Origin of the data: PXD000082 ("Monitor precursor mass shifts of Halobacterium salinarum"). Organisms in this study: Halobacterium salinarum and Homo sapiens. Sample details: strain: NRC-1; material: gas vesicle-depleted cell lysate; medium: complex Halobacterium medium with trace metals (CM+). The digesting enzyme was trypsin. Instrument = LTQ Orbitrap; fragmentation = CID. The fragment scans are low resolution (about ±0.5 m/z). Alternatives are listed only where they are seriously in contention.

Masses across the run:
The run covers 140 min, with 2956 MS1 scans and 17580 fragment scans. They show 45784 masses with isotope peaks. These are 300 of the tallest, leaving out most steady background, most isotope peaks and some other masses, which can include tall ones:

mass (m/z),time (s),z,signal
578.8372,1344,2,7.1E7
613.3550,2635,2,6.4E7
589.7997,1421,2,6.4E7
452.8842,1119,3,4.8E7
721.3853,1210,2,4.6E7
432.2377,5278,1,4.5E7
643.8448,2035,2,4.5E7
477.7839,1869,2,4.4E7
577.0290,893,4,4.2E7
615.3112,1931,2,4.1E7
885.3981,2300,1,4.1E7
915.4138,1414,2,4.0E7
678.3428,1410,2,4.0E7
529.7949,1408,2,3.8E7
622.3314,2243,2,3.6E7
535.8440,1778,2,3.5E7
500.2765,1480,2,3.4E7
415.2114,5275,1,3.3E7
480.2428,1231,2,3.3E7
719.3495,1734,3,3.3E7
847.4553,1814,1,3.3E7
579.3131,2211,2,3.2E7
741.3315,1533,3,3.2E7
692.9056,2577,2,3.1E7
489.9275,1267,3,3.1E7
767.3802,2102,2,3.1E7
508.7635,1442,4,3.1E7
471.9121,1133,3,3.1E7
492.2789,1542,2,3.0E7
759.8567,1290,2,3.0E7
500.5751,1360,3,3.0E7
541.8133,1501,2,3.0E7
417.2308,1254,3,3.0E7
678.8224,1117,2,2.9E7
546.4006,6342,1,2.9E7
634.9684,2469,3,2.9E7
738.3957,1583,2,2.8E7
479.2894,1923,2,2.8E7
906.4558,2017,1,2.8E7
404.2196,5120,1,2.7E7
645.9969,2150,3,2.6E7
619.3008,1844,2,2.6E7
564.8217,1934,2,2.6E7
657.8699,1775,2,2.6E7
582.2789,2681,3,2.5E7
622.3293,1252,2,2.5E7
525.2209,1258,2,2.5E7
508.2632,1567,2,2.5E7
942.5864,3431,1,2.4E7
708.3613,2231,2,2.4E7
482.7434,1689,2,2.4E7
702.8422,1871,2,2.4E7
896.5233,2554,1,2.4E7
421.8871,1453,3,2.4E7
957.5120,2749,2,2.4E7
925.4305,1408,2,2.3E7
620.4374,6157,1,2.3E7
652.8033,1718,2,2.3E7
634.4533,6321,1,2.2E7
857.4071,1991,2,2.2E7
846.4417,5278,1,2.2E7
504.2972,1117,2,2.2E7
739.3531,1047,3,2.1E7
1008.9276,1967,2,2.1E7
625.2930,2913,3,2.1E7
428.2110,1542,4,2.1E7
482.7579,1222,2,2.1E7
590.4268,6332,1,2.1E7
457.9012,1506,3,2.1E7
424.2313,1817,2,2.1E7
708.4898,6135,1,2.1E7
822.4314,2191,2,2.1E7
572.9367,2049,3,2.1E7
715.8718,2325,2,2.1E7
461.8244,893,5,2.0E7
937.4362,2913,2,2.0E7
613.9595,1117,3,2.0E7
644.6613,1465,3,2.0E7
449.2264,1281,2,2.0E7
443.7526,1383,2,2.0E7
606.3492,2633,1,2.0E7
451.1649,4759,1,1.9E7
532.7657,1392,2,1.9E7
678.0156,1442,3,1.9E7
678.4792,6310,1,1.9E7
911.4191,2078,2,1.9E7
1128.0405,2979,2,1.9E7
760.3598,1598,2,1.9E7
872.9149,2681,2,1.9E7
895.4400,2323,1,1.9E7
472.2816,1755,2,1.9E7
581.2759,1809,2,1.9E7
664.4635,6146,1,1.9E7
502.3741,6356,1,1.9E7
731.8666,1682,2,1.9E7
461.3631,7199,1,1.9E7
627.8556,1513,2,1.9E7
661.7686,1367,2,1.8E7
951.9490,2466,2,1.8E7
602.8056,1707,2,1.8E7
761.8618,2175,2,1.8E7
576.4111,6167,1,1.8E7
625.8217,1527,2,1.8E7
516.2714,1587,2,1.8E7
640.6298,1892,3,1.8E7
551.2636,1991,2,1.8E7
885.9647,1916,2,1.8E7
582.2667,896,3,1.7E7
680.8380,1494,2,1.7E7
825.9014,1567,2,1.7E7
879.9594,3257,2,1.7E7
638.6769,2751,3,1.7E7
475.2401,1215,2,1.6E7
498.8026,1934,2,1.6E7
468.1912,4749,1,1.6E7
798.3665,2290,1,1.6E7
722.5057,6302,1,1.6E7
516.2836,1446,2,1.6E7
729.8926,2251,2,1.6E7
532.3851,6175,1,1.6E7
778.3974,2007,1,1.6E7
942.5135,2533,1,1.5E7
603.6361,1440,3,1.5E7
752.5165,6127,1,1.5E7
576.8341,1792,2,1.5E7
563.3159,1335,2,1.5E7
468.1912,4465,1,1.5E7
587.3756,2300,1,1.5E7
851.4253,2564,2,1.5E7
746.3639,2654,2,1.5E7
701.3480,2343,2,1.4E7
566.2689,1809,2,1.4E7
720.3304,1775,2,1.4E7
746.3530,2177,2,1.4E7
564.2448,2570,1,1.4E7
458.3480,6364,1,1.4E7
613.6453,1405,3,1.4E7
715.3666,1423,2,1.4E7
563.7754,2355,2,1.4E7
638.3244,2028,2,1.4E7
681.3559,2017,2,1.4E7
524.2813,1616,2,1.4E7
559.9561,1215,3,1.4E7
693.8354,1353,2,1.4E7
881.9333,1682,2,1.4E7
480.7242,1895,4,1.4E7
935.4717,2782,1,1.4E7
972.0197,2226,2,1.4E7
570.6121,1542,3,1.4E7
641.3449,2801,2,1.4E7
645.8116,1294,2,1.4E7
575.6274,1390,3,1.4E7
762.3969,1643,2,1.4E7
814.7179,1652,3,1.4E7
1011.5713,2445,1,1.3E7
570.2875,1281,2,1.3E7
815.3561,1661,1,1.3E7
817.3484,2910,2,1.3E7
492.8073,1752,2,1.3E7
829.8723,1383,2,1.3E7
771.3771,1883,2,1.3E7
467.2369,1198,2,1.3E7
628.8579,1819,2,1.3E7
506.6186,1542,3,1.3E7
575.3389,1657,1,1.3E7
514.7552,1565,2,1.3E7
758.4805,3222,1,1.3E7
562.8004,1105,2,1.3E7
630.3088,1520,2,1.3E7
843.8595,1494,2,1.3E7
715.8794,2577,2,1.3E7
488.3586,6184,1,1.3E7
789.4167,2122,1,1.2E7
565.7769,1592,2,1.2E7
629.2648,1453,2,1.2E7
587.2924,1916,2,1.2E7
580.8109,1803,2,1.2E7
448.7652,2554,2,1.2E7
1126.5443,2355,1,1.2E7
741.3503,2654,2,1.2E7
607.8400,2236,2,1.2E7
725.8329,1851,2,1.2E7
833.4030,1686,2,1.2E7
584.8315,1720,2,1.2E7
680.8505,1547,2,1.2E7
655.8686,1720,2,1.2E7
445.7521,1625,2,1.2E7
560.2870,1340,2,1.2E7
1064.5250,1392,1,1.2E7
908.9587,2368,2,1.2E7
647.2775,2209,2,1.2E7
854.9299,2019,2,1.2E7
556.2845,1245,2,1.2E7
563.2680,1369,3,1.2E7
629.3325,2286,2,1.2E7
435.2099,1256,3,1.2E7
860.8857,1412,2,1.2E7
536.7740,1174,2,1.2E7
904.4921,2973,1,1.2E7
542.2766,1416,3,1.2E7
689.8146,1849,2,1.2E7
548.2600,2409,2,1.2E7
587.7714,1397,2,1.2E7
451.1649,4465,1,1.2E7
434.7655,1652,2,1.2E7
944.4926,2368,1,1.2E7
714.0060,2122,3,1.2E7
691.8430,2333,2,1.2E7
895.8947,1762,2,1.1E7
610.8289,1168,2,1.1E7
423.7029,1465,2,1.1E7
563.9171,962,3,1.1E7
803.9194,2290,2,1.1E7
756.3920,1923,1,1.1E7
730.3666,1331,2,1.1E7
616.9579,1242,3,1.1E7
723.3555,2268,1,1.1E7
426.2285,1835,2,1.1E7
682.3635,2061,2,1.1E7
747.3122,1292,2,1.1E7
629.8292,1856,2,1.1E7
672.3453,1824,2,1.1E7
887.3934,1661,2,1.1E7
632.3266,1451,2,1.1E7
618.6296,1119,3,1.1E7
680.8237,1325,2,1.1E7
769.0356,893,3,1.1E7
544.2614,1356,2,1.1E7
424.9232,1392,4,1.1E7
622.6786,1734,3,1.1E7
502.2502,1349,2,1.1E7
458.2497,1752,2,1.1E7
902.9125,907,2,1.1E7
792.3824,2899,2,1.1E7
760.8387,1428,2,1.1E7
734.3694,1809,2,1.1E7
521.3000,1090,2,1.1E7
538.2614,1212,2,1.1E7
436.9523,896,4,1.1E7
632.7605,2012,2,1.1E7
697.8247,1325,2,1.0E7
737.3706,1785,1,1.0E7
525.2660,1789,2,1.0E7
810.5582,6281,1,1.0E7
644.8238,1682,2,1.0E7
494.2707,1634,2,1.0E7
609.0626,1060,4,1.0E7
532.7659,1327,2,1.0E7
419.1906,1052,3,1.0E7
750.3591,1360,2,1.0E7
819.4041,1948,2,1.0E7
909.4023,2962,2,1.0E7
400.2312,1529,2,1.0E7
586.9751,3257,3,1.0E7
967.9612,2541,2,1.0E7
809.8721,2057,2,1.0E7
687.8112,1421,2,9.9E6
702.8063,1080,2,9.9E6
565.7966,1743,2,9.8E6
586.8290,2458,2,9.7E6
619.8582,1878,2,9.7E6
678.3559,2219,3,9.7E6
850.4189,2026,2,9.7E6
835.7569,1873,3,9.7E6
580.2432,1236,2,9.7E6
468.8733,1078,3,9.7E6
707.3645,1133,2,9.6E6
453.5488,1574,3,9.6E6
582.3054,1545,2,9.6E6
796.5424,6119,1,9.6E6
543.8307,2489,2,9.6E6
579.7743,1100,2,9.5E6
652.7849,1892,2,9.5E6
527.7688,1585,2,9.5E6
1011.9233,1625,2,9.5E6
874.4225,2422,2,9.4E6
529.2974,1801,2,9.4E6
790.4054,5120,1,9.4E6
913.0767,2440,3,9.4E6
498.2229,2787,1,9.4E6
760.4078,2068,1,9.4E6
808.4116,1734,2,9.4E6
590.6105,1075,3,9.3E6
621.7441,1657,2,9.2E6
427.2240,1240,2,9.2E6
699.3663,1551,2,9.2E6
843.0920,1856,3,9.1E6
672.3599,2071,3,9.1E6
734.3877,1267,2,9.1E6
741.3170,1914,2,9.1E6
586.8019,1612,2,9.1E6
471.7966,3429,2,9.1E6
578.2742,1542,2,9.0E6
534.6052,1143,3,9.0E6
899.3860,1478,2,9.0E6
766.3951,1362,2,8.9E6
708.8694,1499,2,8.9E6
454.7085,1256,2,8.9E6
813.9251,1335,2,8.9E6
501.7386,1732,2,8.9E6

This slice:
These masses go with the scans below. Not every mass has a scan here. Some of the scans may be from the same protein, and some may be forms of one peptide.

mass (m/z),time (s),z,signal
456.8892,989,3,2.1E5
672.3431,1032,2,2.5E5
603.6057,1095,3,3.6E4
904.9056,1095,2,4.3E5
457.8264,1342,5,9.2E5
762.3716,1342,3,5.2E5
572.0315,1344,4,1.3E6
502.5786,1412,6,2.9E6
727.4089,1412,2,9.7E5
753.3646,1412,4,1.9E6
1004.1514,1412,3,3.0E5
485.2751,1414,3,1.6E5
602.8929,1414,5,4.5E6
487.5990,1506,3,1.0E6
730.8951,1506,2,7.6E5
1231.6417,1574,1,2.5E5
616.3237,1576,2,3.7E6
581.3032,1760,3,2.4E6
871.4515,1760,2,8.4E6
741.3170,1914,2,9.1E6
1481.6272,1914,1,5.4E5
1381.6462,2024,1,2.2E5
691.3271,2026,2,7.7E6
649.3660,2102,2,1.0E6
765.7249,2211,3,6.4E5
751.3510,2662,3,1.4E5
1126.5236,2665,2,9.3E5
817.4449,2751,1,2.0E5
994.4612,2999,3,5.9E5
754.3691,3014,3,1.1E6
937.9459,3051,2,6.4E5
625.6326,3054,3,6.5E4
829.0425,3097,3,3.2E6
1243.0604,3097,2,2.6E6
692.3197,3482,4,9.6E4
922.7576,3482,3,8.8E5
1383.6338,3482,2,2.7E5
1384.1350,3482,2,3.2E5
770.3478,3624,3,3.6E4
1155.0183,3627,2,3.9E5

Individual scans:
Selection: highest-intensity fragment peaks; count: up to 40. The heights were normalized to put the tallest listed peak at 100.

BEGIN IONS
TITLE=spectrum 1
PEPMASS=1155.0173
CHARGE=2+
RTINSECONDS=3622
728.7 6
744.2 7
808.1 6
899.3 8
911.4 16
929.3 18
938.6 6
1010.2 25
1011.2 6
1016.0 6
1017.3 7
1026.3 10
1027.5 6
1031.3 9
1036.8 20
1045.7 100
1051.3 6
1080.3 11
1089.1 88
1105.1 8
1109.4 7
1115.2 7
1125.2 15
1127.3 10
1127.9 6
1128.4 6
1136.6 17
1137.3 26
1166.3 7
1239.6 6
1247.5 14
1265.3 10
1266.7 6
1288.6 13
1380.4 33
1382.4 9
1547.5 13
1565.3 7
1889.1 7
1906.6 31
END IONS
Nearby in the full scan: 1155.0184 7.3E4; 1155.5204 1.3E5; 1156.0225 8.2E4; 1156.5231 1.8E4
Peptide call: ETLGDDINADVGDDFDDVLASL
How sure: 90%
Protein: HTH domain protein (VNG_1412H, Q9HPY7)
Matched peaks: y10 = 1109.4; y11 +G = 1166.3; y12 +V = 1265.3; y13 +D = 1380.4; b7 = 744.2; b9 +NA = 929.3; b18 = 1906.6; y12-H2O = 1247.5; y15-H2O = 1547.5; b9-H2O = 911.4; b10-H2O = 1026.3; b11-H2O = 1125.2; a11 = 1115.2; b10-H2O M+1 = 1027.5

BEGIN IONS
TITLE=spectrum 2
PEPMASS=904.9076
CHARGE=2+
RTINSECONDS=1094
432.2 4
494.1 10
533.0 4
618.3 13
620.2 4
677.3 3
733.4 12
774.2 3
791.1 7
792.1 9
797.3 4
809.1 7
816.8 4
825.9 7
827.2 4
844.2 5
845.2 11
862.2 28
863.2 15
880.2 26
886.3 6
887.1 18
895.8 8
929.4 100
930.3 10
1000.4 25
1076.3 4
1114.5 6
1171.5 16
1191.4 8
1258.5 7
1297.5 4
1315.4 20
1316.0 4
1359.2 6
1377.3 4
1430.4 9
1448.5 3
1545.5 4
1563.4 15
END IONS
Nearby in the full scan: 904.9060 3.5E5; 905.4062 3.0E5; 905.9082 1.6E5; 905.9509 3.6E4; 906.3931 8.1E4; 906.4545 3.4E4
Peptide call: TGGYDGSGNAPVDSVADAR
How sure: 99%
Protein: N5-carboxyaminoimidazole ribonucleotide synthase (purK, A0A510N558)
Matched peaks: y4 = 432.2; y6 +SV = 618.3; y7 +D = 733.4; y9 +PV = 929.4; y10 +A = 1000.4; y11 +N = 1114.5; y12 +G = 1171.5; y13 +S = 1258.5; y14 +G = 1315.4; y16^2 +YD = 797.3; y17^2 +G = 825.9; b5 = 494.1; b9 = 809.1; b10 +A = 880.2; b12 +PV = 1076.3; b13 +D = 1191.4; b16 +SVA = 1448.5; y14-H2O = 1297.5; y17-H2O^2 = 816.8; y18-H2O^2 = 845.2; b6-H2O = 533.0; b7-H2O = 620.2; b8-H2O = 677.3; b9-H2O = 791.1; b9-NH3 = 792.1; b10-H2O = 862.2; b17-H2O = 1545.5; y15 or b16-H2O = 1430.4; precursor-H2O^2 = 895.8; y9 M+1 = 930.3

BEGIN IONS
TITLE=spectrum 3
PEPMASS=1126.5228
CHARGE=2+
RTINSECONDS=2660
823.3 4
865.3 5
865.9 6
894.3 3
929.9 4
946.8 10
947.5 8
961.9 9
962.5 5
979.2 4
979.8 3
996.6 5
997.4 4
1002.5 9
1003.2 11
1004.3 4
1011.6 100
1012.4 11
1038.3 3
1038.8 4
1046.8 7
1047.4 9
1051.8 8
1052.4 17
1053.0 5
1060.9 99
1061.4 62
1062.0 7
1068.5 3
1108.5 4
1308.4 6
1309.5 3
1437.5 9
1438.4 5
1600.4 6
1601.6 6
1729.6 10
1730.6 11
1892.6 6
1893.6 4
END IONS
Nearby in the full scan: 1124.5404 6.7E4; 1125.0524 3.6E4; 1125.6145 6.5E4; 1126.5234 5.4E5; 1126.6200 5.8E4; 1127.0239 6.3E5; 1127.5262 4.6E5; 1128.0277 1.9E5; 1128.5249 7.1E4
Peptide call: VDFNHPLAGEDIEYEYEVL
How sure: 99%
Protein: peptidylprolyl isomerase (slyD, F2Z6G9)
Matched peaks: b7 = 823.3; b8 +A = 894.3; b12 = 1308.4; b13 +E = 1437.5; b14 +Y = 1600.4; b15 +E = 1729.6; b15^2 = 865.3; b16 +Y = 1892.6; b16^2 = 946.8; b17^2 +E = 1011.6; b18^2 +V = 1060.9; b17-H2O^2 = 1002.5; a10 = 1052.4; b12 M+1 = 1309.5; b13 M+1 = 1438.4; b14 M+1 = 1601.6; b15 M+1 = 1730.6; b16 M+1 = 1893.6

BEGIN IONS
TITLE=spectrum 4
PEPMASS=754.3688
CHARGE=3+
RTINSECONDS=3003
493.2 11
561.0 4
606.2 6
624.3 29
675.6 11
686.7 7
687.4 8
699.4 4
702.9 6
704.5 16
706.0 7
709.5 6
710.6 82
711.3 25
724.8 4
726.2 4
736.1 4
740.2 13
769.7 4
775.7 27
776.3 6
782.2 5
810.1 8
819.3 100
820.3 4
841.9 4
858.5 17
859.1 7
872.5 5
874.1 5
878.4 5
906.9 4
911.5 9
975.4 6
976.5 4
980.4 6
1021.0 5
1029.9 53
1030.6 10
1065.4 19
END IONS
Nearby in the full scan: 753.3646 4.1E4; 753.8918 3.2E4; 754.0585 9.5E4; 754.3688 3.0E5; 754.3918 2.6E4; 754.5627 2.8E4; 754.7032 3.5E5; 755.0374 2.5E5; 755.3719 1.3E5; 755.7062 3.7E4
Peptide call: no confident match

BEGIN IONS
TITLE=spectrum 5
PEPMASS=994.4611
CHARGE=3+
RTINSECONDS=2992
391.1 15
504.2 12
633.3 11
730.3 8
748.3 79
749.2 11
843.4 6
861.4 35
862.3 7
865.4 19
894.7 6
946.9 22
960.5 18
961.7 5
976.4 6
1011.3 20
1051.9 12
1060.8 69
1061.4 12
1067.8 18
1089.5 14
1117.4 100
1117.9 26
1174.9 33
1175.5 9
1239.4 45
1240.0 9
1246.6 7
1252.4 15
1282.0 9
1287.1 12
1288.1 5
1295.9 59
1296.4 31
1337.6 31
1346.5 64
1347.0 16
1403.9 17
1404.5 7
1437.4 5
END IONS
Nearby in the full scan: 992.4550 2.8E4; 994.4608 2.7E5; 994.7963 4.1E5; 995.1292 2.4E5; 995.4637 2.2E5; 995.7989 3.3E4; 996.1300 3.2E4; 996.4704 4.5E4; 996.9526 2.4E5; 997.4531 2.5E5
Against scan 3, the neutral mass is about 729.33 Da heavier. Recurring here: scan 3's b15^2, b16^2, b17^2 and b18^2.
Peptide call: VDFNHPLAGEDIEYEYEVLDEITDR
How sure: 99%
Protein: peptidylprolyl isomerase (slyD, F2Z6G9)
Matched peaks: y3 +TDR = 391.1; y4 +I = 504.2; y5 +E = 633.3; y6 +D = 748.3; y7 +L = 861.4; y8 +V = 960.5; y9 +E = 1089.5; y10 +Y = 1252.4; b15^2 = 865.4; b16^2 +Y = 946.9; b17^2 +E = 1011.3; b18^2 +V = 1060.8; b19^2 +L = 1117.4; b20^2 +D = 1174.9; b21^2 +E = 1239.4; b22^2 +I = 1295.9; b23^2 +T = 1346.5; b24^2 +D = 1403.9; y6-H2O = 730.3; y7-H2O = 843.4; b18-H2O^2 = 1051.9; b22-H2O^2 = 1287.1; b23-H2O^2 = 1337.6; y6 M+1 = 749.2; y7 M+1 = 862.3

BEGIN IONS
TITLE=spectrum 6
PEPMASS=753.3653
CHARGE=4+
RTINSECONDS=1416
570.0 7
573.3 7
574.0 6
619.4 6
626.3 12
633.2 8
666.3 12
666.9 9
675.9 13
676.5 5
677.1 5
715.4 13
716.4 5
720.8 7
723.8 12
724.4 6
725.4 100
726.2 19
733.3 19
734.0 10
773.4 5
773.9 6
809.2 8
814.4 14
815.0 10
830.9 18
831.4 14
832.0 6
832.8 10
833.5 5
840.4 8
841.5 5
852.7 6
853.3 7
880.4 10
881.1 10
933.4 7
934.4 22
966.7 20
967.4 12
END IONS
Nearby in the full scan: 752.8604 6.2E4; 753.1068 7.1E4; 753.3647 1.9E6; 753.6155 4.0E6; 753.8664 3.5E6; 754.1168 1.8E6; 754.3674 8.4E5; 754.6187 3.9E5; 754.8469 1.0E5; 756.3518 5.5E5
Peptide call: IPEDDRYPGAHVDVDGEHGHVEAIIGGR
How sure: 99%
Protein: peptidylprolyl isomerase (slyD, F2Z6G9)
Matched peaks: y7 = 715.4; y8 +V = 814.4; y13^2 = 666.3; y14^2 +D = 723.8; y15^2 +V = 773.4; y16^2 +D = 830.9; y17^2 +V = 880.4; y27^3 = 966.7; b11^2 = 626.3; b15^2 = 840.4; b23^3 = 832.8; b12^2 or y20^3 = 675.9; b13^2 or b20^3 = 733.3; y9-NH3 or y26^3 = 934.4; y7 M+1 = 716.4

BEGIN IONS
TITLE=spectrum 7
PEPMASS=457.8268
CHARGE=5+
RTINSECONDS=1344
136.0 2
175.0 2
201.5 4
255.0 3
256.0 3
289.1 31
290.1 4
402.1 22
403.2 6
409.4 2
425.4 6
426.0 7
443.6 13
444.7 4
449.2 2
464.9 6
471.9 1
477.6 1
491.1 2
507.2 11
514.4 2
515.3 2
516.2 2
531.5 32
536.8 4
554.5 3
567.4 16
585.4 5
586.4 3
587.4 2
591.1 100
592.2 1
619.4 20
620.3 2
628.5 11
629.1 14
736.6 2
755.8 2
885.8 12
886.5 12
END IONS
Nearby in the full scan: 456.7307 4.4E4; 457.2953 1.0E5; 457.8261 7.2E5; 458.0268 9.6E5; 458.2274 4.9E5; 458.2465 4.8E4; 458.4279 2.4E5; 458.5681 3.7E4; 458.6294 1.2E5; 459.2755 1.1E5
Peptide call: YPGAHVDVDGEHGHVEAIIGGR
How sure: 99%
Protein: peptidylprolyl isomerase (slyD, F2Z6G9)
Matched peaks: y1 +R = 175.0; y3 +GG = 289.1; y4 +I = 402.1; y4^2 = 201.5; y5 +I = 515.3; y16^3 = 554.5; b14^2 = 736.6; b16^3 +VE = 567.4; b17^2 +A = 885.8; b17^3 = 591.1; y4 M+1 = 403.2

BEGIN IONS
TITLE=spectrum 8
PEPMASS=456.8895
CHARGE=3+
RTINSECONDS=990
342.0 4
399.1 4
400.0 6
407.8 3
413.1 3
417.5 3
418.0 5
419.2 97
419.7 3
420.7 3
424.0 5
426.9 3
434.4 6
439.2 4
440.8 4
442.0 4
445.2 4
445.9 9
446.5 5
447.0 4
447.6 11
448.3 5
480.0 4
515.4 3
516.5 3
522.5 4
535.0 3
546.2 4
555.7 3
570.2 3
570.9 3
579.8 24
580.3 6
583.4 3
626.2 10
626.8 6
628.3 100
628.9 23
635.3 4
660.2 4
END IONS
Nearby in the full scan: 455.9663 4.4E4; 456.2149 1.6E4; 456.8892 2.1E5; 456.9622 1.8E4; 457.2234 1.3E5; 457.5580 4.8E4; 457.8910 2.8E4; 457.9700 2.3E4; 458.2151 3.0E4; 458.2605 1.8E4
Peptide call: IPEDDRYPGAHV
How sure: 99%
Protein: peptidylprolyl isomerase (slyD, F2Z6G9)
Matched peaks: y10^2 = 579.8; y11^2 +P = 628.3; y11^3 = 419.2; b5 = 570.2; b11^2 = 626.2

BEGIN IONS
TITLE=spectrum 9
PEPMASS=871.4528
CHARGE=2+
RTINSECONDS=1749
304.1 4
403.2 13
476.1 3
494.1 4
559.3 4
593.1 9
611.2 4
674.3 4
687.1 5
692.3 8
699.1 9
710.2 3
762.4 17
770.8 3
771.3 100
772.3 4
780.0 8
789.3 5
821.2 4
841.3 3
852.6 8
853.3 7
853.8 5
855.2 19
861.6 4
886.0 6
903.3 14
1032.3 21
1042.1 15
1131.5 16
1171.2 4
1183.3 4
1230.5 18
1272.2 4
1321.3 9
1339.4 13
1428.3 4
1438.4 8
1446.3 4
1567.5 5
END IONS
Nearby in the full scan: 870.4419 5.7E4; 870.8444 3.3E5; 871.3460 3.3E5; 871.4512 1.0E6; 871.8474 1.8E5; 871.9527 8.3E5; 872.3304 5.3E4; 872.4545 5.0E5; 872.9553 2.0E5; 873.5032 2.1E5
Peptide call: SIPTIVVENDDGVVER
How sure: 99%
Protein: Thioredoxin (trxA2, Q9HMD0)
Matched peaks: y2 +ER = 304.1; y3 +V = 403.2; y5 +GV = 559.3; y6 +D = 674.3; y7 +D = 789.3; y8 +N = 903.3; y9 +E = 1032.3; y10 +V = 1131.5; y11 +V = 1230.5; y14^2 +PTI = 771.3; b6 = 611.2; b7 +V = 710.2; b13 = 1339.4; y14-H2O^2 = 762.4; b5-H2O = 494.1; b6-H2O = 593.1; b7-H2O = 692.3; b8-H2O = 821.2

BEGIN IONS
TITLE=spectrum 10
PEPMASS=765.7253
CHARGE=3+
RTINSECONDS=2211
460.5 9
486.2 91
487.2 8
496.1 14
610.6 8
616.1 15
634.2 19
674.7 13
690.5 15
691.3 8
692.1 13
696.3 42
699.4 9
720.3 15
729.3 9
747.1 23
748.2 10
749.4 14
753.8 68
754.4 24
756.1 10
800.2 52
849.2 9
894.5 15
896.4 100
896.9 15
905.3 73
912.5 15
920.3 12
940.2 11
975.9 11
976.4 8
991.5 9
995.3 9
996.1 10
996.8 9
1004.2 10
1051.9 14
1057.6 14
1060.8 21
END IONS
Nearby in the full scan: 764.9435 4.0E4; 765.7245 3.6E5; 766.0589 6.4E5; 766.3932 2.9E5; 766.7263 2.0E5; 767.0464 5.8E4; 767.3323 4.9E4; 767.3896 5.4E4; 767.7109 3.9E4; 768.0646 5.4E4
Peptide call: HAVEALVEAANDYDTPLPTLR
How sure: 99%
Protein: HTH domain protein (VNG_1412H, Q9HPY7)
Matched peaks: y4 = 486.2; y6 +PL = 696.3; y8 +DT = 912.5; b7 = 720.3; b9 +EA = 920.3; b10 +A = 991.5; b10^2 = 496.1; b12^2 +ND = 610.6; b15^2 +YDT = 800.2; b17^2 +PL = 905.3; b20^2 +PTL = 1060.8; b17-H2O^2 = 896.4; b19-H2O^2 = 995.3; b8 or b16^2 = 849.2; y16^2 or y8-H2O = 894.5; y4 M+1 = 487.2

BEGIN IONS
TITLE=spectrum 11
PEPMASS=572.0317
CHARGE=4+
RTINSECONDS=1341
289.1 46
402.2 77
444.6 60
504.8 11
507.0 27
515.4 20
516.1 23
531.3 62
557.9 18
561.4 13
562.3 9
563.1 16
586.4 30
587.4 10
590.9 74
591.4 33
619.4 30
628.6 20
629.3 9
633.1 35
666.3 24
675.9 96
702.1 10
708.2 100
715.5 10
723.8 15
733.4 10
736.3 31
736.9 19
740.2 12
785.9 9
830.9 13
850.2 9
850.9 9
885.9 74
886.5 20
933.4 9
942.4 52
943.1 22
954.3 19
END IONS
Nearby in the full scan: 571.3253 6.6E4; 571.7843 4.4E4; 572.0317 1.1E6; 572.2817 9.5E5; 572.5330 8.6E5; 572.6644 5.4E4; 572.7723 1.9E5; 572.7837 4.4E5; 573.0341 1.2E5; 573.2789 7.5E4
The same neutral mass as scan 7, at another charge and at about the same time. Shared peaks include scan 7's b14^2, b17^2, y3, y4 and y5.
Peptide call: YPGAHVDVDGEHGHVEAIIGGR
How sure: 99%
Protein: peptidylprolyl isomerase (slyD, F2Z6G9)
Matched peaks: y3 +GGR = 289.1; y4 +I = 402.2; y5 +I = 515.4; y6 +A = 586.4; y7 +E = 715.5; y10^2 +GHV = 504.8; y13^3 +GEH = 444.6; y14^2 +D = 723.8; y15^3 +V = 516.1; y16^2 +D = 830.9; y18^3 +HV = 633.1; y20^3 +GA = 675.9; y21^3 +P = 708.2; b7 = 740.2; b9 +VD = 954.3; b14^2 = 736.3; b15^2 +V = 785.9; b16^2 +E = 850.2; b17^2 +A = 885.9; b18^2 +I = 942.4; y13^2 or b19^3 = 666.3; b18-H2O^2 or y9-H2O = 933.4; y6 M+1 = 587.4

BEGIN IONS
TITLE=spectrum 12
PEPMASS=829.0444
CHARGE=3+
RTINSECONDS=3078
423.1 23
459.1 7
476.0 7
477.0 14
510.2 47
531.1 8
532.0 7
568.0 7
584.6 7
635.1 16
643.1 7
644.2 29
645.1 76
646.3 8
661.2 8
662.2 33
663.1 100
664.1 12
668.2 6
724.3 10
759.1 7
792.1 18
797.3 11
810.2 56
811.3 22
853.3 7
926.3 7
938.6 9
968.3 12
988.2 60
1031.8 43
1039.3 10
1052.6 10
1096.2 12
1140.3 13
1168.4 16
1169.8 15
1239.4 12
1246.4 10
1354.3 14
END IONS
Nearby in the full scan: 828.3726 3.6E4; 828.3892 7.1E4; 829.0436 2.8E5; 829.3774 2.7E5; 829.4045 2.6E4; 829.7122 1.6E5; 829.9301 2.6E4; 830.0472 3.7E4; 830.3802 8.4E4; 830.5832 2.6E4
Peptide call: TQDPILEELEADYDEDVSFEK
How sure: 99%
Protein: Thioredoxin (trxA2, Q9HMD0)
Matched peaks: y3 +FEK = 423.1; y4 +S = 510.2; y6 +DV = 724.3; y7 +E = 853.3; y8 +D = 968.3; y10 +DY = 1246.4; b6 = 668.2; b7 +E = 797.3; b8 +E = 926.3; b9 +L = 1039.3; b10 +E = 1168.4; b10^2 = 584.6; b11 +A = 1239.4; b12 +D = 1354.3; b13^2 +Y = 759.1; b16^2 +DED = 938.6; b17^2 +V = 988.2; b18^2 +S = 1031.8; b20^2 +FE = 1169.8

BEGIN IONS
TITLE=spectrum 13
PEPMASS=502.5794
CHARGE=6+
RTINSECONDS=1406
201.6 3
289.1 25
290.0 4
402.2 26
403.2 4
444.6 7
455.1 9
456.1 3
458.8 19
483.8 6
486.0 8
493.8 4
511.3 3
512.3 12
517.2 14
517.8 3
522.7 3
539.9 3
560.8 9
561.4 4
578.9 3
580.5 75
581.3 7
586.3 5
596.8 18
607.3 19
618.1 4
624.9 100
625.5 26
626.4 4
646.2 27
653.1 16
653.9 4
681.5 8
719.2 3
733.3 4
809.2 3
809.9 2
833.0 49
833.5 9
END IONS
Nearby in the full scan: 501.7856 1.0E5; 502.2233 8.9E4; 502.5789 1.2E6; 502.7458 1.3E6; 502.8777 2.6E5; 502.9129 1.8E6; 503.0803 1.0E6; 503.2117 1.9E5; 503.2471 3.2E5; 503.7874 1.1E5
Relative to scan 11, the neutral mass is about 725.34 Da heavier. Recurring here: that scan's y3, y4 and y6.
Peptide call: IPEDDRYPGAHVDVDGEHGHVEAIIGGR
How sure: 90%
Protein: peptidylprolyl isomerase (slyD, F2Z6G9)
Matched peaks: y3 +GGR = 289.1; y4 +I = 402.2; y4^2 = 201.6; y6 +AI = 586.3; b4 = 455.1; b8^2 = 493.8; b15^3 = 560.8; b23^3 = 833.0; y4 M+1 = 403.2; b4 M+1 = 456.1

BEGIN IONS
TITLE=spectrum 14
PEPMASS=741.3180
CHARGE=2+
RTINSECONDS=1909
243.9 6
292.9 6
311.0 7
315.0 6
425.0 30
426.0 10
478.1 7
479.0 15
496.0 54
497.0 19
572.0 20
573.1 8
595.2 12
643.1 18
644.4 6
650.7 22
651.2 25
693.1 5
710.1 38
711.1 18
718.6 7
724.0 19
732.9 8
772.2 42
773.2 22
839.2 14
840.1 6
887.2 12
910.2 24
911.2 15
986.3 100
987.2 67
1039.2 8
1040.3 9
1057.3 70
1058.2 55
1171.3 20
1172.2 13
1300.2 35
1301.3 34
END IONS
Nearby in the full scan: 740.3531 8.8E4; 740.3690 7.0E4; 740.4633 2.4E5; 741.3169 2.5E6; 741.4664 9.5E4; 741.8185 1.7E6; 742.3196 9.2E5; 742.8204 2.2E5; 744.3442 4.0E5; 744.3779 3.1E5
Peptide call: IDVDEAEDVANEY
How sure: 99%
Protein: Thioredoxin (trxA2, Q9HMD0)
Matched peaks: y2 +EY = 311.0; y4 +AN = 496.0; y5 +V = 595.2; y6 +D = 710.1; y7 +E = 839.2; y8 +A = 910.2; b5 = 572.0; b6 +A = 643.1; b7 +E = 772.2; b8 +D = 887.2; b9 +V = 986.3; b10 +A = 1057.3; b11 +N = 1171.3; b12 +E = 1300.2; y2-H2O = 292.9; y4-H2O = 478.1; y4-NH3 = 479.0; y6-NH3 = 693.1; b10-NH3 = 1040.3; y3 or b4-H2O = 425.0; precursor-NH3^2 = 732.9; y4 M+1 = 497.0; b5 M+1 = 573.1; y6 M+1 = 711.1; b7 M+1 = 773.2; y7 M+1 = 840.1; y8 M+1 = 911.2; b9 M+1 = 987.2; b10 M+1 = 1058.2; b11 M+1 = 1172.2; b12 M+1 = 1301.3

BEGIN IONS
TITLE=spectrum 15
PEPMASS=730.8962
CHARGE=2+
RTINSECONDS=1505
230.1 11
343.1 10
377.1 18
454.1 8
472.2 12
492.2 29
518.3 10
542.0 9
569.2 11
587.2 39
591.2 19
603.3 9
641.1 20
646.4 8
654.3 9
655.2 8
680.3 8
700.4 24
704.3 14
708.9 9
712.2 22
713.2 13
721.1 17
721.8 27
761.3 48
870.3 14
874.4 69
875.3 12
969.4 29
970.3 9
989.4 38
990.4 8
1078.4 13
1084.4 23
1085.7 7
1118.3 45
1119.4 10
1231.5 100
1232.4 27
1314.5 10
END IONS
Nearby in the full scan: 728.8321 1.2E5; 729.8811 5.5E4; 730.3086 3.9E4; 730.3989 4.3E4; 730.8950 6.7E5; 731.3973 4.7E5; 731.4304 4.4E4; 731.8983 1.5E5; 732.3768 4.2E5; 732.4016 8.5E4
Peptide call: TKLEDLGLVDTEK
How sure: 99%
Protein: HTH domain protein (VNG_1412H, Q9HPY7)
Matched peaks: y3 +TEK = 377.1; y4 +D = 492.2; y5 +V = 591.2; y6 +L = 704.3; y7 +G = 761.3; y8 +L = 874.4; y9 +D = 989.4; y10 +E = 1118.3; y11 +L = 1231.5; y12^2 +K = 680.3; b2 +TK = 230.1; b3 +L = 343.1; b4 +E = 472.2; b5 +D = 587.2; b6 +L = 700.4; b8 +GL = 870.3; b9 +V = 969.4; b10 +D = 1084.4; b12 +TE = 1314.5; b4-H2O = 454.1; b5-H2O = 569.2; precursor-H2O^2 = 721.8; y8 M+1 = 875.3; b9 M+1 = 970.3; y9 M+1 = 990.4; y10 M+1 = 1119.4; y11 M+1 = 1232.4

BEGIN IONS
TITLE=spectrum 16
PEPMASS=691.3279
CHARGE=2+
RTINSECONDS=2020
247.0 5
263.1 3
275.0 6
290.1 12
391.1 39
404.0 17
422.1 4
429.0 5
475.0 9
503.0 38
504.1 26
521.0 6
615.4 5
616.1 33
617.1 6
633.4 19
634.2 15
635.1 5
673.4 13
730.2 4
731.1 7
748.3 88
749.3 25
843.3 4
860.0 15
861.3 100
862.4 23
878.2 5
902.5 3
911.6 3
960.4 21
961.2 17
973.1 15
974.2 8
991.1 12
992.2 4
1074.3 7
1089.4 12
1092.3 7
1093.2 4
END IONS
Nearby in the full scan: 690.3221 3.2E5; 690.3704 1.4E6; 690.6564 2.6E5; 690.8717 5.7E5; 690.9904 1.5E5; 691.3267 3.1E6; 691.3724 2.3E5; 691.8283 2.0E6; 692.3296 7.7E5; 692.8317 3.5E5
Relative to scan 5, the neutral mass is about 1599.72 Da lighter. The peaks in common include that scan's y3, y5, y6, y7, y8 and y9.
Peptide call: EYEVLDEITDR
How sure: 99%
Protein: peptidylprolyl isomerase (slyD, F2Z6G9)
Matched peaks: y2 +DR = 290.1; y3 +T = 391.1; y5 +EI = 633.4; y6 +D = 748.3; y7 +L = 861.3; y8 +V = 960.4; y9 +E = 1089.4; b3 +EYE = 422.1; b4 +V = 521.0; b7 +LDE = 878.2; b8 +I = 991.1; b9 +T = 1092.3; y6-H2O = 730.2; y7-H2O = 843.3; b2-H2O = 275.0; b3-H2O = 404.0; b4-H2O = 503.0; b9-H2O = 1074.3; b5-H2O or y5-NH3 = 616.1; y7 M+1 = 862.4; b8 M+1 = 992.2; b9 M+1 = 1093.2

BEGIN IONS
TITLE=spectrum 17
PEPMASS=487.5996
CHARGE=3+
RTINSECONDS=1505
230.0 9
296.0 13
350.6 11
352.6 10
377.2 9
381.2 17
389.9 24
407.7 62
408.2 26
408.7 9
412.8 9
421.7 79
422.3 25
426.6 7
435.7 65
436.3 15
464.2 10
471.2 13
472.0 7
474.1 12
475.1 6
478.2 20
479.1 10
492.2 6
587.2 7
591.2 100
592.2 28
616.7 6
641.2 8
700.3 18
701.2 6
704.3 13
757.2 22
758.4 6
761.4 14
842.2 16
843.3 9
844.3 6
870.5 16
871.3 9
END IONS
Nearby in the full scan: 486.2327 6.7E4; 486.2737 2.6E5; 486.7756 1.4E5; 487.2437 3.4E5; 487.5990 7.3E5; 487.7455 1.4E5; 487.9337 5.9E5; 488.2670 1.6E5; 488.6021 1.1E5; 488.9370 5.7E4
Same neutral mass as scan 15, at another charge and at about the same time. Recurring here: scan 15's b5, b6, b8, y3, y4, y5, y6 and y7.
Peptide call: TKLEDLGLVDTEK
How sure: 99%
Protein: HTH domain protein (VNG_1412H, Q9HPY7)
Matched peaks: y3 +TEK = 377.2; y4 +D = 492.2; y5 +V = 591.2; y5^2 = 296.0; y6 +L = 704.3; y6^2 = 352.6; y7 +G = 761.4; y7^2 = 381.2; y11^2 = 616.7; b2 +TK = 230.0; b5 +LED = 587.2; b6 +L = 700.3; b6^2 = 350.6; b7 +G = 757.2; b8 +L = 870.5; b8^2 = 435.7; y4-H2O = 474.1; y5 M+1 = 592.2; b6 M+1 = 701.2; b7 M+1 = 758.4; b8 M+1 = 871.3

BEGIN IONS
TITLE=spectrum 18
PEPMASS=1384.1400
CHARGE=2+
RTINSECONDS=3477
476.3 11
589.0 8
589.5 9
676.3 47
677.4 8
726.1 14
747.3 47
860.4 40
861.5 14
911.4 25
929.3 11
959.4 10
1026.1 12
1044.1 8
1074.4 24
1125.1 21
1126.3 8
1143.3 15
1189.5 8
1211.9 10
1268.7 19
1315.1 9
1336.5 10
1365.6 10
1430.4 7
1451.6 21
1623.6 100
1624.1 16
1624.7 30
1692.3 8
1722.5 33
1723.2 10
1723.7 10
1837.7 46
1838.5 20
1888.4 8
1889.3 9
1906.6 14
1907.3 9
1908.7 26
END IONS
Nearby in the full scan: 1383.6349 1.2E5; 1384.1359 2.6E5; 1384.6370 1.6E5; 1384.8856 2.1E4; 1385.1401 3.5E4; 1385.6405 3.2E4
Peptide call: ETLGDDINADVGDDFDDVLASLETAR via the M+1 peak
How sure: 99%
Protein: HTH domain protein (VNG_1412H, Q9HPY7)
Matched peaks: y4 = 476.3; y5 +L = 589.0; y6 +S = 676.3; y7 +A = 747.3; y8 +L = 860.4; y9 +V = 959.4; y10 +D = 1074.4; y11 +D = 1189.5; y12 +F = 1336.5; y13 +D = 1451.6; y15 +GD = 1623.6; y16 +V = 1722.5; y17 +D = 1837.7; y18 +A = 1908.7; y23^2 = 1211.9; y24^2 +L = 1268.7; b9 = 929.3; b10 +D = 1044.1; b11 +V = 1143.3; b14 +GDD = 1430.4; b16 +FD = 1692.3; b18 +DV = 1906.6; b9-H2O = 911.4; b10-H2O = 1026.1; b18-H2O = 1888.4; b7-H2O or y13^2 = 726.1; y6 M+1 = 677.4; y8 M+1 = 861.5; y17 M+1 = 1838.5; b18-H2O M+1 = 1889.3

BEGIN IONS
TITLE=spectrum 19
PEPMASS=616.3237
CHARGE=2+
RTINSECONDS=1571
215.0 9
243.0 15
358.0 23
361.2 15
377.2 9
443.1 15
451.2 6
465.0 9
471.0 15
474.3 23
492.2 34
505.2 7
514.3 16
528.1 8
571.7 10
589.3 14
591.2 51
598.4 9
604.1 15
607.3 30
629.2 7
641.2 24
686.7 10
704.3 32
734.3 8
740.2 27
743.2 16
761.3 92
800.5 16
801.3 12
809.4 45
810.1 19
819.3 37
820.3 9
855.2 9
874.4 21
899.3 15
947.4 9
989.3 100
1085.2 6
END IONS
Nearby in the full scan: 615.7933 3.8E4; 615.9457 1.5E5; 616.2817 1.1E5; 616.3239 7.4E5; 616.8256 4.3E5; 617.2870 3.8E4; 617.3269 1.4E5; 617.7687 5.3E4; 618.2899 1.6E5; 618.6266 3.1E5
Relative to scan 17, the neutral mass is about 229.14 Da lighter. The peaks in common include scan 17's y3, y4, y5, y6 and y7. Moved by the same mass: scan 17's b5 to 358.0 (b3 here), b6 to 471.0 (b4 here), b7 to 528.1 (b5 here), b8 to 641.2 (b6 here).
Peptide call: LEDLGLVDTEK
How sure: 99%
Protein: HTH domain protein (VNG_1412H, Q9HPY7)
Matched peaks: y3 +TEK = 377.2; y4 +D = 492.2; y5 +V = 591.2; y6 +L = 704.3; y7 +G = 761.3; y8 +L = 874.4; y9 +D = 989.3; b2 +LE = 243.0; b3 +D = 358.0; b4 +L = 471.0; b5 +G = 528.1; b6 +L = 641.2; b7 +V = 740.2; b8 +D = 855.2; b10 +TE = 1085.2; y7-H2O = 743.2; a2 = 215.0; a4 = 443.1; precursor-H2O^2 = 607.3

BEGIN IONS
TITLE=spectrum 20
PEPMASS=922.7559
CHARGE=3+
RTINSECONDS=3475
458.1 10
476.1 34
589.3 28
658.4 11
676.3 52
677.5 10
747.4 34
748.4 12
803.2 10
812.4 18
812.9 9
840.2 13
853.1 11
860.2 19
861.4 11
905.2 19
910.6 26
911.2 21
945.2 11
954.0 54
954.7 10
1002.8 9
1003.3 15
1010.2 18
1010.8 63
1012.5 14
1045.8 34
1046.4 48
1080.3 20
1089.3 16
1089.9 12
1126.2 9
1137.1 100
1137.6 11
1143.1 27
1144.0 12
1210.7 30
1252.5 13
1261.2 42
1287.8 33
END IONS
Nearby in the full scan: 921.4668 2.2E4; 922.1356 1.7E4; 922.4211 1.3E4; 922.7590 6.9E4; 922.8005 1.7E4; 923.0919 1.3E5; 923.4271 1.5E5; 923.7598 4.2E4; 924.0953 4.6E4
Peptide call: ETLGDDINADVGDDFDDVLASLETAR
How sure: 90%
Protein: HTH domain protein (VNG_1412H, Q9HPY7)
Matched peaks: y4 = 476.1; y5 +L = 589.3; y6 +S = 676.3; y7 +A = 747.4; y8 +L = 860.2; y15^2 = 812.4; y21^2 = 1126.2; b13^2 = 658.4; b18^2 = 954.0; b19^2 +L = 1010.8; b20^2 +A = 1046.4; b21^2 +S = 1089.3; b23^2 +LE = 1210.7; b24^2 +T = 1261.2; y4-H2O = 458.1; y16-H2O^2 = 853.1; b8-H2O = 840.2; b22-H2O^2 = 1137.1; b25-H2O^2 = 1287.8; y6 M+1 = 677.5; y7 M+1 = 748.4

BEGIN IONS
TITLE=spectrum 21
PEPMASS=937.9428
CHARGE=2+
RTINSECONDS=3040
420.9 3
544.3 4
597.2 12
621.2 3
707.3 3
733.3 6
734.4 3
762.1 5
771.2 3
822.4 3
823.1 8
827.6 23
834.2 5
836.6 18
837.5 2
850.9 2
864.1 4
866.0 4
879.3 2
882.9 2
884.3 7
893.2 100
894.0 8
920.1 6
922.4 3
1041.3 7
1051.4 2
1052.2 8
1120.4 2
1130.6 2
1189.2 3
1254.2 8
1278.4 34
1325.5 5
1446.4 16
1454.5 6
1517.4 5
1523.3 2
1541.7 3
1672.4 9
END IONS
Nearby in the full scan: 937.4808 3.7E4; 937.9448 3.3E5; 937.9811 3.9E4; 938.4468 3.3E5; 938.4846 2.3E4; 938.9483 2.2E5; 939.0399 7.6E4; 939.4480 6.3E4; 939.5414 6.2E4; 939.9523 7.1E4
Peptide call: LEDAPAPEFANVAESMLA
How sure: 99%
Protein: HTH domain protein (VNG_1412H, Q9HPY7)
Matched peaks: y4 = 420.9; y6 +AE = 621.2; y8 +NV = 834.2; y10 +FA = 1052.2; y12 +PE = 1278.4; y14 +PA = 1446.4; y15 +A = 1517.4; b6 = 597.2; b8 +PE = 823.1; b10 +FA = 1041.3; b12 +NV = 1254.2; b13 +A = 1325.5; b14 +E = 1454.5; b15 +S = 1541.7; b16 +M = 1672.4; b15-H2O = 1523.3

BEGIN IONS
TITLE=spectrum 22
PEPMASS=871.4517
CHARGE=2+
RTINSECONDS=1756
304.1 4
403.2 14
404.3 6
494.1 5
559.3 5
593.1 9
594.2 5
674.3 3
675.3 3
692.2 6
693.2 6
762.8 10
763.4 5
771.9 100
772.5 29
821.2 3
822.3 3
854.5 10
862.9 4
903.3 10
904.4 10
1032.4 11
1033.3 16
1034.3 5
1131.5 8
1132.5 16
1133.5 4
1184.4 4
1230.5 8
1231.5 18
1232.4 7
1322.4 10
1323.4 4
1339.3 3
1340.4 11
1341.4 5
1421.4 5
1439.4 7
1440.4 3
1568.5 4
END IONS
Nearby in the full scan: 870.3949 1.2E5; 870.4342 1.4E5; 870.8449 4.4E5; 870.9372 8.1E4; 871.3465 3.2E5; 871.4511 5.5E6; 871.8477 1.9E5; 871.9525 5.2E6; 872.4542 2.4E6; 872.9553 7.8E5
Same precursor as scan 9 and at about the same time. Recurring here: scan 9's y2, y3, y5, y6, y8, y9, y10 and y11.
Peptide call: SIPTIVVENDDGVVER
How sure: 99%
Protein: Thioredoxin (trxA2, Q9HMD0)
Matched peaks: y2 +ER = 304.1; y3 +V = 403.2; y5 +GV = 559.3; y6 +D = 674.3; y8 +ND = 903.3; y9 +E = 1032.4; y10 +V = 1131.5; y11 +V = 1230.5; y14^2 +PTI = 771.9; b5-H2O = 494.1; y14-H2O^2 or y14-NH3^2 = 762.8

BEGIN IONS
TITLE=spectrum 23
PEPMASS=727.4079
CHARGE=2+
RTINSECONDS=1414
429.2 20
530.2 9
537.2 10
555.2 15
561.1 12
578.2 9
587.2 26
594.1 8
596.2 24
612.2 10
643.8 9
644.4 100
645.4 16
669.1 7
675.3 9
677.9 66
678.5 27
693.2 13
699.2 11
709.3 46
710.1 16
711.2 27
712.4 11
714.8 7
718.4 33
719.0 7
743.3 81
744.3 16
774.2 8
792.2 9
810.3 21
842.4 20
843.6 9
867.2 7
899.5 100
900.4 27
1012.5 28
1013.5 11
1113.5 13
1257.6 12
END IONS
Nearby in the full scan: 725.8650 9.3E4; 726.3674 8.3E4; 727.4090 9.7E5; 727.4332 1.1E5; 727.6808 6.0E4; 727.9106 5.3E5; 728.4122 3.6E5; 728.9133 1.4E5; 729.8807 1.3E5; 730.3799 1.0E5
Peptide call: VPGSTIGVVGGGQLGR
How sure: 99%
Protein: N5-carboxyaminoimidazole ribonucleotide synthase (purK, A0A510N558)
Matched peaks: y5 = 530.2; y6 +G = 587.2; y7 +G = 644.4; y8 +V = 743.3; y9 +V = 842.4; y10 +G = 899.5; y11 +I = 1012.5; y12 +T = 1113.5; y14 +GS = 1257.6; y15^2 +P = 677.9; b6 = 555.2; b7 +G = 612.2; b8 +V = 711.2; b9 +V = 810.3; b10 +G = 867.2; b6-H2O = 537.2; b7-H2O = 594.1; precursor-H2O^2 = 718.4; y7 M+1 = 645.4; b8 M+1 = 712.4; y8 M+1 = 744.3; y9 M+1 = 843.6; y10 M+1 = 900.4; y11 M+1 = 1013.5

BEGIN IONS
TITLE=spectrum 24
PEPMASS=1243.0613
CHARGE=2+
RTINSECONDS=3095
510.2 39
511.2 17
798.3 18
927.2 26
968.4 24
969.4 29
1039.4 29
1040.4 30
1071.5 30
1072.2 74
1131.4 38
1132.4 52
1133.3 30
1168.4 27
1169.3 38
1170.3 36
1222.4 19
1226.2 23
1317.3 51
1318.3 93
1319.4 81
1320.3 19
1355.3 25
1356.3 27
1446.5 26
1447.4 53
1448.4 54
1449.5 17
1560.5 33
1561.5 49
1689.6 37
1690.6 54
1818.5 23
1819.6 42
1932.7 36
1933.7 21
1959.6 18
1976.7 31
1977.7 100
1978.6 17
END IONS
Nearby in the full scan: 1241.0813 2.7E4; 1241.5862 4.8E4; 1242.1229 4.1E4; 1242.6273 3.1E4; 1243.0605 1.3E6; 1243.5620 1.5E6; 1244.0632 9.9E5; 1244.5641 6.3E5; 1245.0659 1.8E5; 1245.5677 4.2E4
The same neutral mass as scan 12, in a different charge state and at about the same time. Recurring here: scan 12's b9, b10, y4 and y8.
Peptide call: TQDPILEELEADYDEDVSFEK
How sure: 90%
Protein: Thioredoxin (trxA2, Q9HMD0)
Matched peaks: y4 = 510.2; y8 = 968.4; y9 +Y = 1131.4; y11 +AD = 1317.3; y12 +E = 1446.5; y18^2 = 1071.5; b9 = 1039.4; b10 +E = 1168.4; b11-NH3 = 1222.4; y4 M+1 = 511.2

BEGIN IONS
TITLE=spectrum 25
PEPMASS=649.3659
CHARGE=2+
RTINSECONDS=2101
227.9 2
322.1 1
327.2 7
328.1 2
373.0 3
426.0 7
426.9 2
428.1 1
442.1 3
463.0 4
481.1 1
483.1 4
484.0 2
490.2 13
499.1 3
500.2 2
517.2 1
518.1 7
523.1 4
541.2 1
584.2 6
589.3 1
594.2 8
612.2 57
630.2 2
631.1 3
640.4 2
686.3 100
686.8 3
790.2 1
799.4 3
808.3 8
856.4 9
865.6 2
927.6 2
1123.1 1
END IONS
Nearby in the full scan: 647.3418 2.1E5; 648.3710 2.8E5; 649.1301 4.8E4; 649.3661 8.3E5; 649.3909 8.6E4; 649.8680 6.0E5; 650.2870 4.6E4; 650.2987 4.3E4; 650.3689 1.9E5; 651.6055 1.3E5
Peptide call: ALADAGIPVPAFR
How sure: 99%
Protein: N5-carboxyaminoimidazole ribonucleotide synthase (purK, A0A510N558)
Matched peaks: y2 +FR = 322.1; y4 +PA = 490.2; y5 +V = 589.3; y6 +P = 686.3; y7 +I = 799.4; y8 +G = 856.4; b5 = 442.1; b6 +G = 499.1; b7 +I = 612.2; b9 +PV = 808.3; b7-H2O = 594.2; a7 = 584.2

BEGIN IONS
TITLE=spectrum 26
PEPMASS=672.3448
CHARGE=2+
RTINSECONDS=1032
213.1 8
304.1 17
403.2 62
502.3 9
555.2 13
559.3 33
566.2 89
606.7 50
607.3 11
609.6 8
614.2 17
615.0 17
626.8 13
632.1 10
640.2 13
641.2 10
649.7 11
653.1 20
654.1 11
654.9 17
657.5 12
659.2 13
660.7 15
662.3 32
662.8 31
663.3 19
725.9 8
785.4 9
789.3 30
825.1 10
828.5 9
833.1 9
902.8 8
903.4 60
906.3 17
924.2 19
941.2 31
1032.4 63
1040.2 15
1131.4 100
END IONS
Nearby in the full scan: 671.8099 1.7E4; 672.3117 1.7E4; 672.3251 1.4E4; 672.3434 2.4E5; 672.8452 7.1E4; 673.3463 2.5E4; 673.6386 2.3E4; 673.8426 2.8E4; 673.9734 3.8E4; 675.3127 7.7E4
Relative to scan 22, this peptide measures about 398.21 Da lighter. Recurring here: that scan's y2, y3, y5, y8, y9 and y10.
Peptide call: IVVENDDGVVER
How sure: 99%
Protein: Thioredoxin (trxA2, Q9HMD0)
Matched peaks: y2 +ER = 304.1; y3 +V = 403.2; y4 +V = 502.3; y5 +G = 559.3; y7 +DD = 789.3; y8 +N = 903.4; y9 +E = 1032.4; y10 +V = 1131.4; y10^2 = 566.2; b2 +IV = 213.1; b5 +VEN = 555.2; b7 +DD = 785.4; y11-H2O^2 = 606.7

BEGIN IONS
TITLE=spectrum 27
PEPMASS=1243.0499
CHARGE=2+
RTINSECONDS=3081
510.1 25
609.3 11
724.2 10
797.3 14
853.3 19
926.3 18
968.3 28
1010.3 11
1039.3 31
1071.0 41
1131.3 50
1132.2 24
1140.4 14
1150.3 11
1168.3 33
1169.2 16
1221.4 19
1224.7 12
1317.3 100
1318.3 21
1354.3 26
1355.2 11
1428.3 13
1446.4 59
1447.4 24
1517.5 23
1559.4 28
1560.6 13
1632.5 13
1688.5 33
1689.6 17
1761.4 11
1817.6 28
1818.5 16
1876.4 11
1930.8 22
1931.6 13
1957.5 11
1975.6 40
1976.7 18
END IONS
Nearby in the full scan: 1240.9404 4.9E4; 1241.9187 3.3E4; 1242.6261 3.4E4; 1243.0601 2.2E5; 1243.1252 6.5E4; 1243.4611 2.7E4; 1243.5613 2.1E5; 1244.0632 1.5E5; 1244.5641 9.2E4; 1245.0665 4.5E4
The same precursor as scan 24 and at about the same time. The peaks in common include that scan's b9, b10, y4, y8, y9, y11, y12 and y18^2.
Peptide call: TQDPILEELEADYDEDVSFEK
How sure: 90%
Protein: Thioredoxin (trxA2, Q9HMD0)
Matched peaks: y4 = 510.1; y5 +V = 609.3; y6 +D = 724.2; y7 +E = 853.3; y8 +D = 968.3; y9 +Y = 1131.3; y11 +AD = 1317.3; y12 +E = 1446.4; y13 +L = 1559.4; y14 +E = 1688.5; y15 +E = 1817.6; y16 +L = 1930.8; y18^2 +PI = 1071.0; b7 = 797.3; b8 +E = 926.3; b9 +L = 1039.3; b10 +E = 1168.3; b12 +AD = 1354.3; b13 +Y = 1517.5; b14 +D = 1632.5; b17 +EDV = 1975.6; y12-H2O = 1428.3; b11-H2O = 1221.4; y9 M+1 = 1132.2; b10 M+1 = 1169.2; y11 M+1 = 1318.3; b12 M+1 = 1355.2; y12 M+1 = 1447.4; y14 M+1 = 1689.6; y15 M+1 = 1818.5; b17 M+1 = 1976.7

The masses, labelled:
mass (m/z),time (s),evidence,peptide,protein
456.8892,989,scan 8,IPEDDRYPGAHV,slyD
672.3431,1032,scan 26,IVVENDDGVVER,trxA2
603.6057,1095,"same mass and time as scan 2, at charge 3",TGGYDGSGNAPVDSVADAR,purK
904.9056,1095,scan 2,TGGYDGSGNAPVDSVADAR,purK
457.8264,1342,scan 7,YPGAHVDVDGEHGHVEAIIGGR,slyD
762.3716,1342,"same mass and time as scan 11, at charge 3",YPGAHVDVDGEHGHVEAIIGGR,slyD
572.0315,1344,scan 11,YPGAHVDVDGEHGHVEAIIGGR,slyD
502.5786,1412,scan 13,IPEDDRYPGAHVDVDGEHGHVEAIIGGR,slyD
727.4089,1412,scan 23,VPGSTIGVVGGGQLGR,purK
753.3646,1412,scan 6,IPEDDRYPGAHVDVDGEHGHVEAIIGGR,slyD
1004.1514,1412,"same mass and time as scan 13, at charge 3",IPEDDRYPGAHVDVDGEHGHVEAIIGGR,slyD
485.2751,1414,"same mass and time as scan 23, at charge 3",VPGSTIGVVGGGQLGR,purK
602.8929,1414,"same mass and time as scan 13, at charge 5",IPEDDRYPGAHVDVDGEHGHVEAIIGGR,slyD
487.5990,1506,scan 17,TKLEDLGLVDTEK,HTH domain protein (Q9HPY7)
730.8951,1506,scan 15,TKLEDLGLVDTEK,HTH domain protein (Q9HPY7)
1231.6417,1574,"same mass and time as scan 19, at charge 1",LEDLGLVDTEK,HTH domain protein (Q9HPY7)
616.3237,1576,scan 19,LEDLGLVDTEK,HTH domain protein (Q9HPY7)
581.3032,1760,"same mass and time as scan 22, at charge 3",SIPTIVVENDDGVVER,trxA2
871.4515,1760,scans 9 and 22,SIPTIVVENDDGVVER,trxA2
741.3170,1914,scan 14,IDVDEAEDVANEY,trxA2
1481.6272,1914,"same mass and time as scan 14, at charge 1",IDVDEAEDVANEY,trxA2
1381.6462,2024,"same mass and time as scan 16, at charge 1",EYEVLDEITDR,slyD
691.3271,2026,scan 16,EYEVLDEITDR,slyD
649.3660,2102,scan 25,ALADAGIPVPAFR,purK
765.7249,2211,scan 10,HAVEALVEAANDYDTPLPTLR,HTH domain protein (Q9HPY7)
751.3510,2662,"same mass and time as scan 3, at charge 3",VDFNHPLAGEDIEYEYEVL,slyD
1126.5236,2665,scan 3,VDFNHPLAGEDIEYEYEVL,slyD
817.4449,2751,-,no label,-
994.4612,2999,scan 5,VDFNHPLAGEDIEYEYEVLDEITDR,slyD
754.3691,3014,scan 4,no label,-
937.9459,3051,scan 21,LEDAPAPEFANVAESMLA,HTH domain protein (Q9HPY7)
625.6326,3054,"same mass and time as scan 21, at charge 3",LEDAPAPEFANVAESMLA,HTH domain protein (Q9HPY7)
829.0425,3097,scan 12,TQDPILEELEADYDEDVSFEK,trxA2
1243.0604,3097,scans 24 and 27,TQDPILEELEADYDEDVSFEK,trxA2
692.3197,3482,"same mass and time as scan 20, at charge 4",ETLGDDINADVGDDFDDVLASLETAR,HTH domain protein (Q9HPY7)
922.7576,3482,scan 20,ETLGDDINADVGDDFDDVLASLETAR,HTH domain protein (Q9HPY7)
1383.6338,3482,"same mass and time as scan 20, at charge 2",ETLGDDINADVGDDFDDVLASLETAR,HTH domain protein (Q9HPY7)
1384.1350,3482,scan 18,ETLGDDINADVGDDFDDVLASLETAR via the M+1 peak,HTH domain protein (Q9HPY7)
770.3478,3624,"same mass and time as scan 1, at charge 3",ETLGDDINADVGDDFDDVLASL,HTH domain protein (Q9HPY7)
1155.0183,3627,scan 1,ETLGDDINADVGDDFDDVLASL,HTH domain protein (Q9HPY7)

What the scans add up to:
- Scans 1, 10, 15, 17, 18, 19, 20 and 21: 6 peptides of HTH domain protein (VNG_1412H, Q9HPY7). These scans cover residues 49-69, 169-194, 240-252 and 271-288 of its 288 residues.
- Scans 2, 23 and 25: 3 peptides of N5-carboxyaminoimidazole ribonucleotide synthase (purK, A0A510N558). These scans cover residues 4-19, 113-125 and 150-168 of its 383 residues.
- Scans 3, 5, 6, 7, 8, 11, 13 and 16: 6 peptides of peptidylprolyl isomerase (slyD, F2Z6G9). These scans cover residues 114-141 and 144-168 of its 303 residues.
- Scans 9, 12, 14, 22, 24, 26 and 27: 4 peptides of Thioredoxin (trxA2, Q9HMD0). These scans cover residues 18-51 and 55-70 of its 89 residues.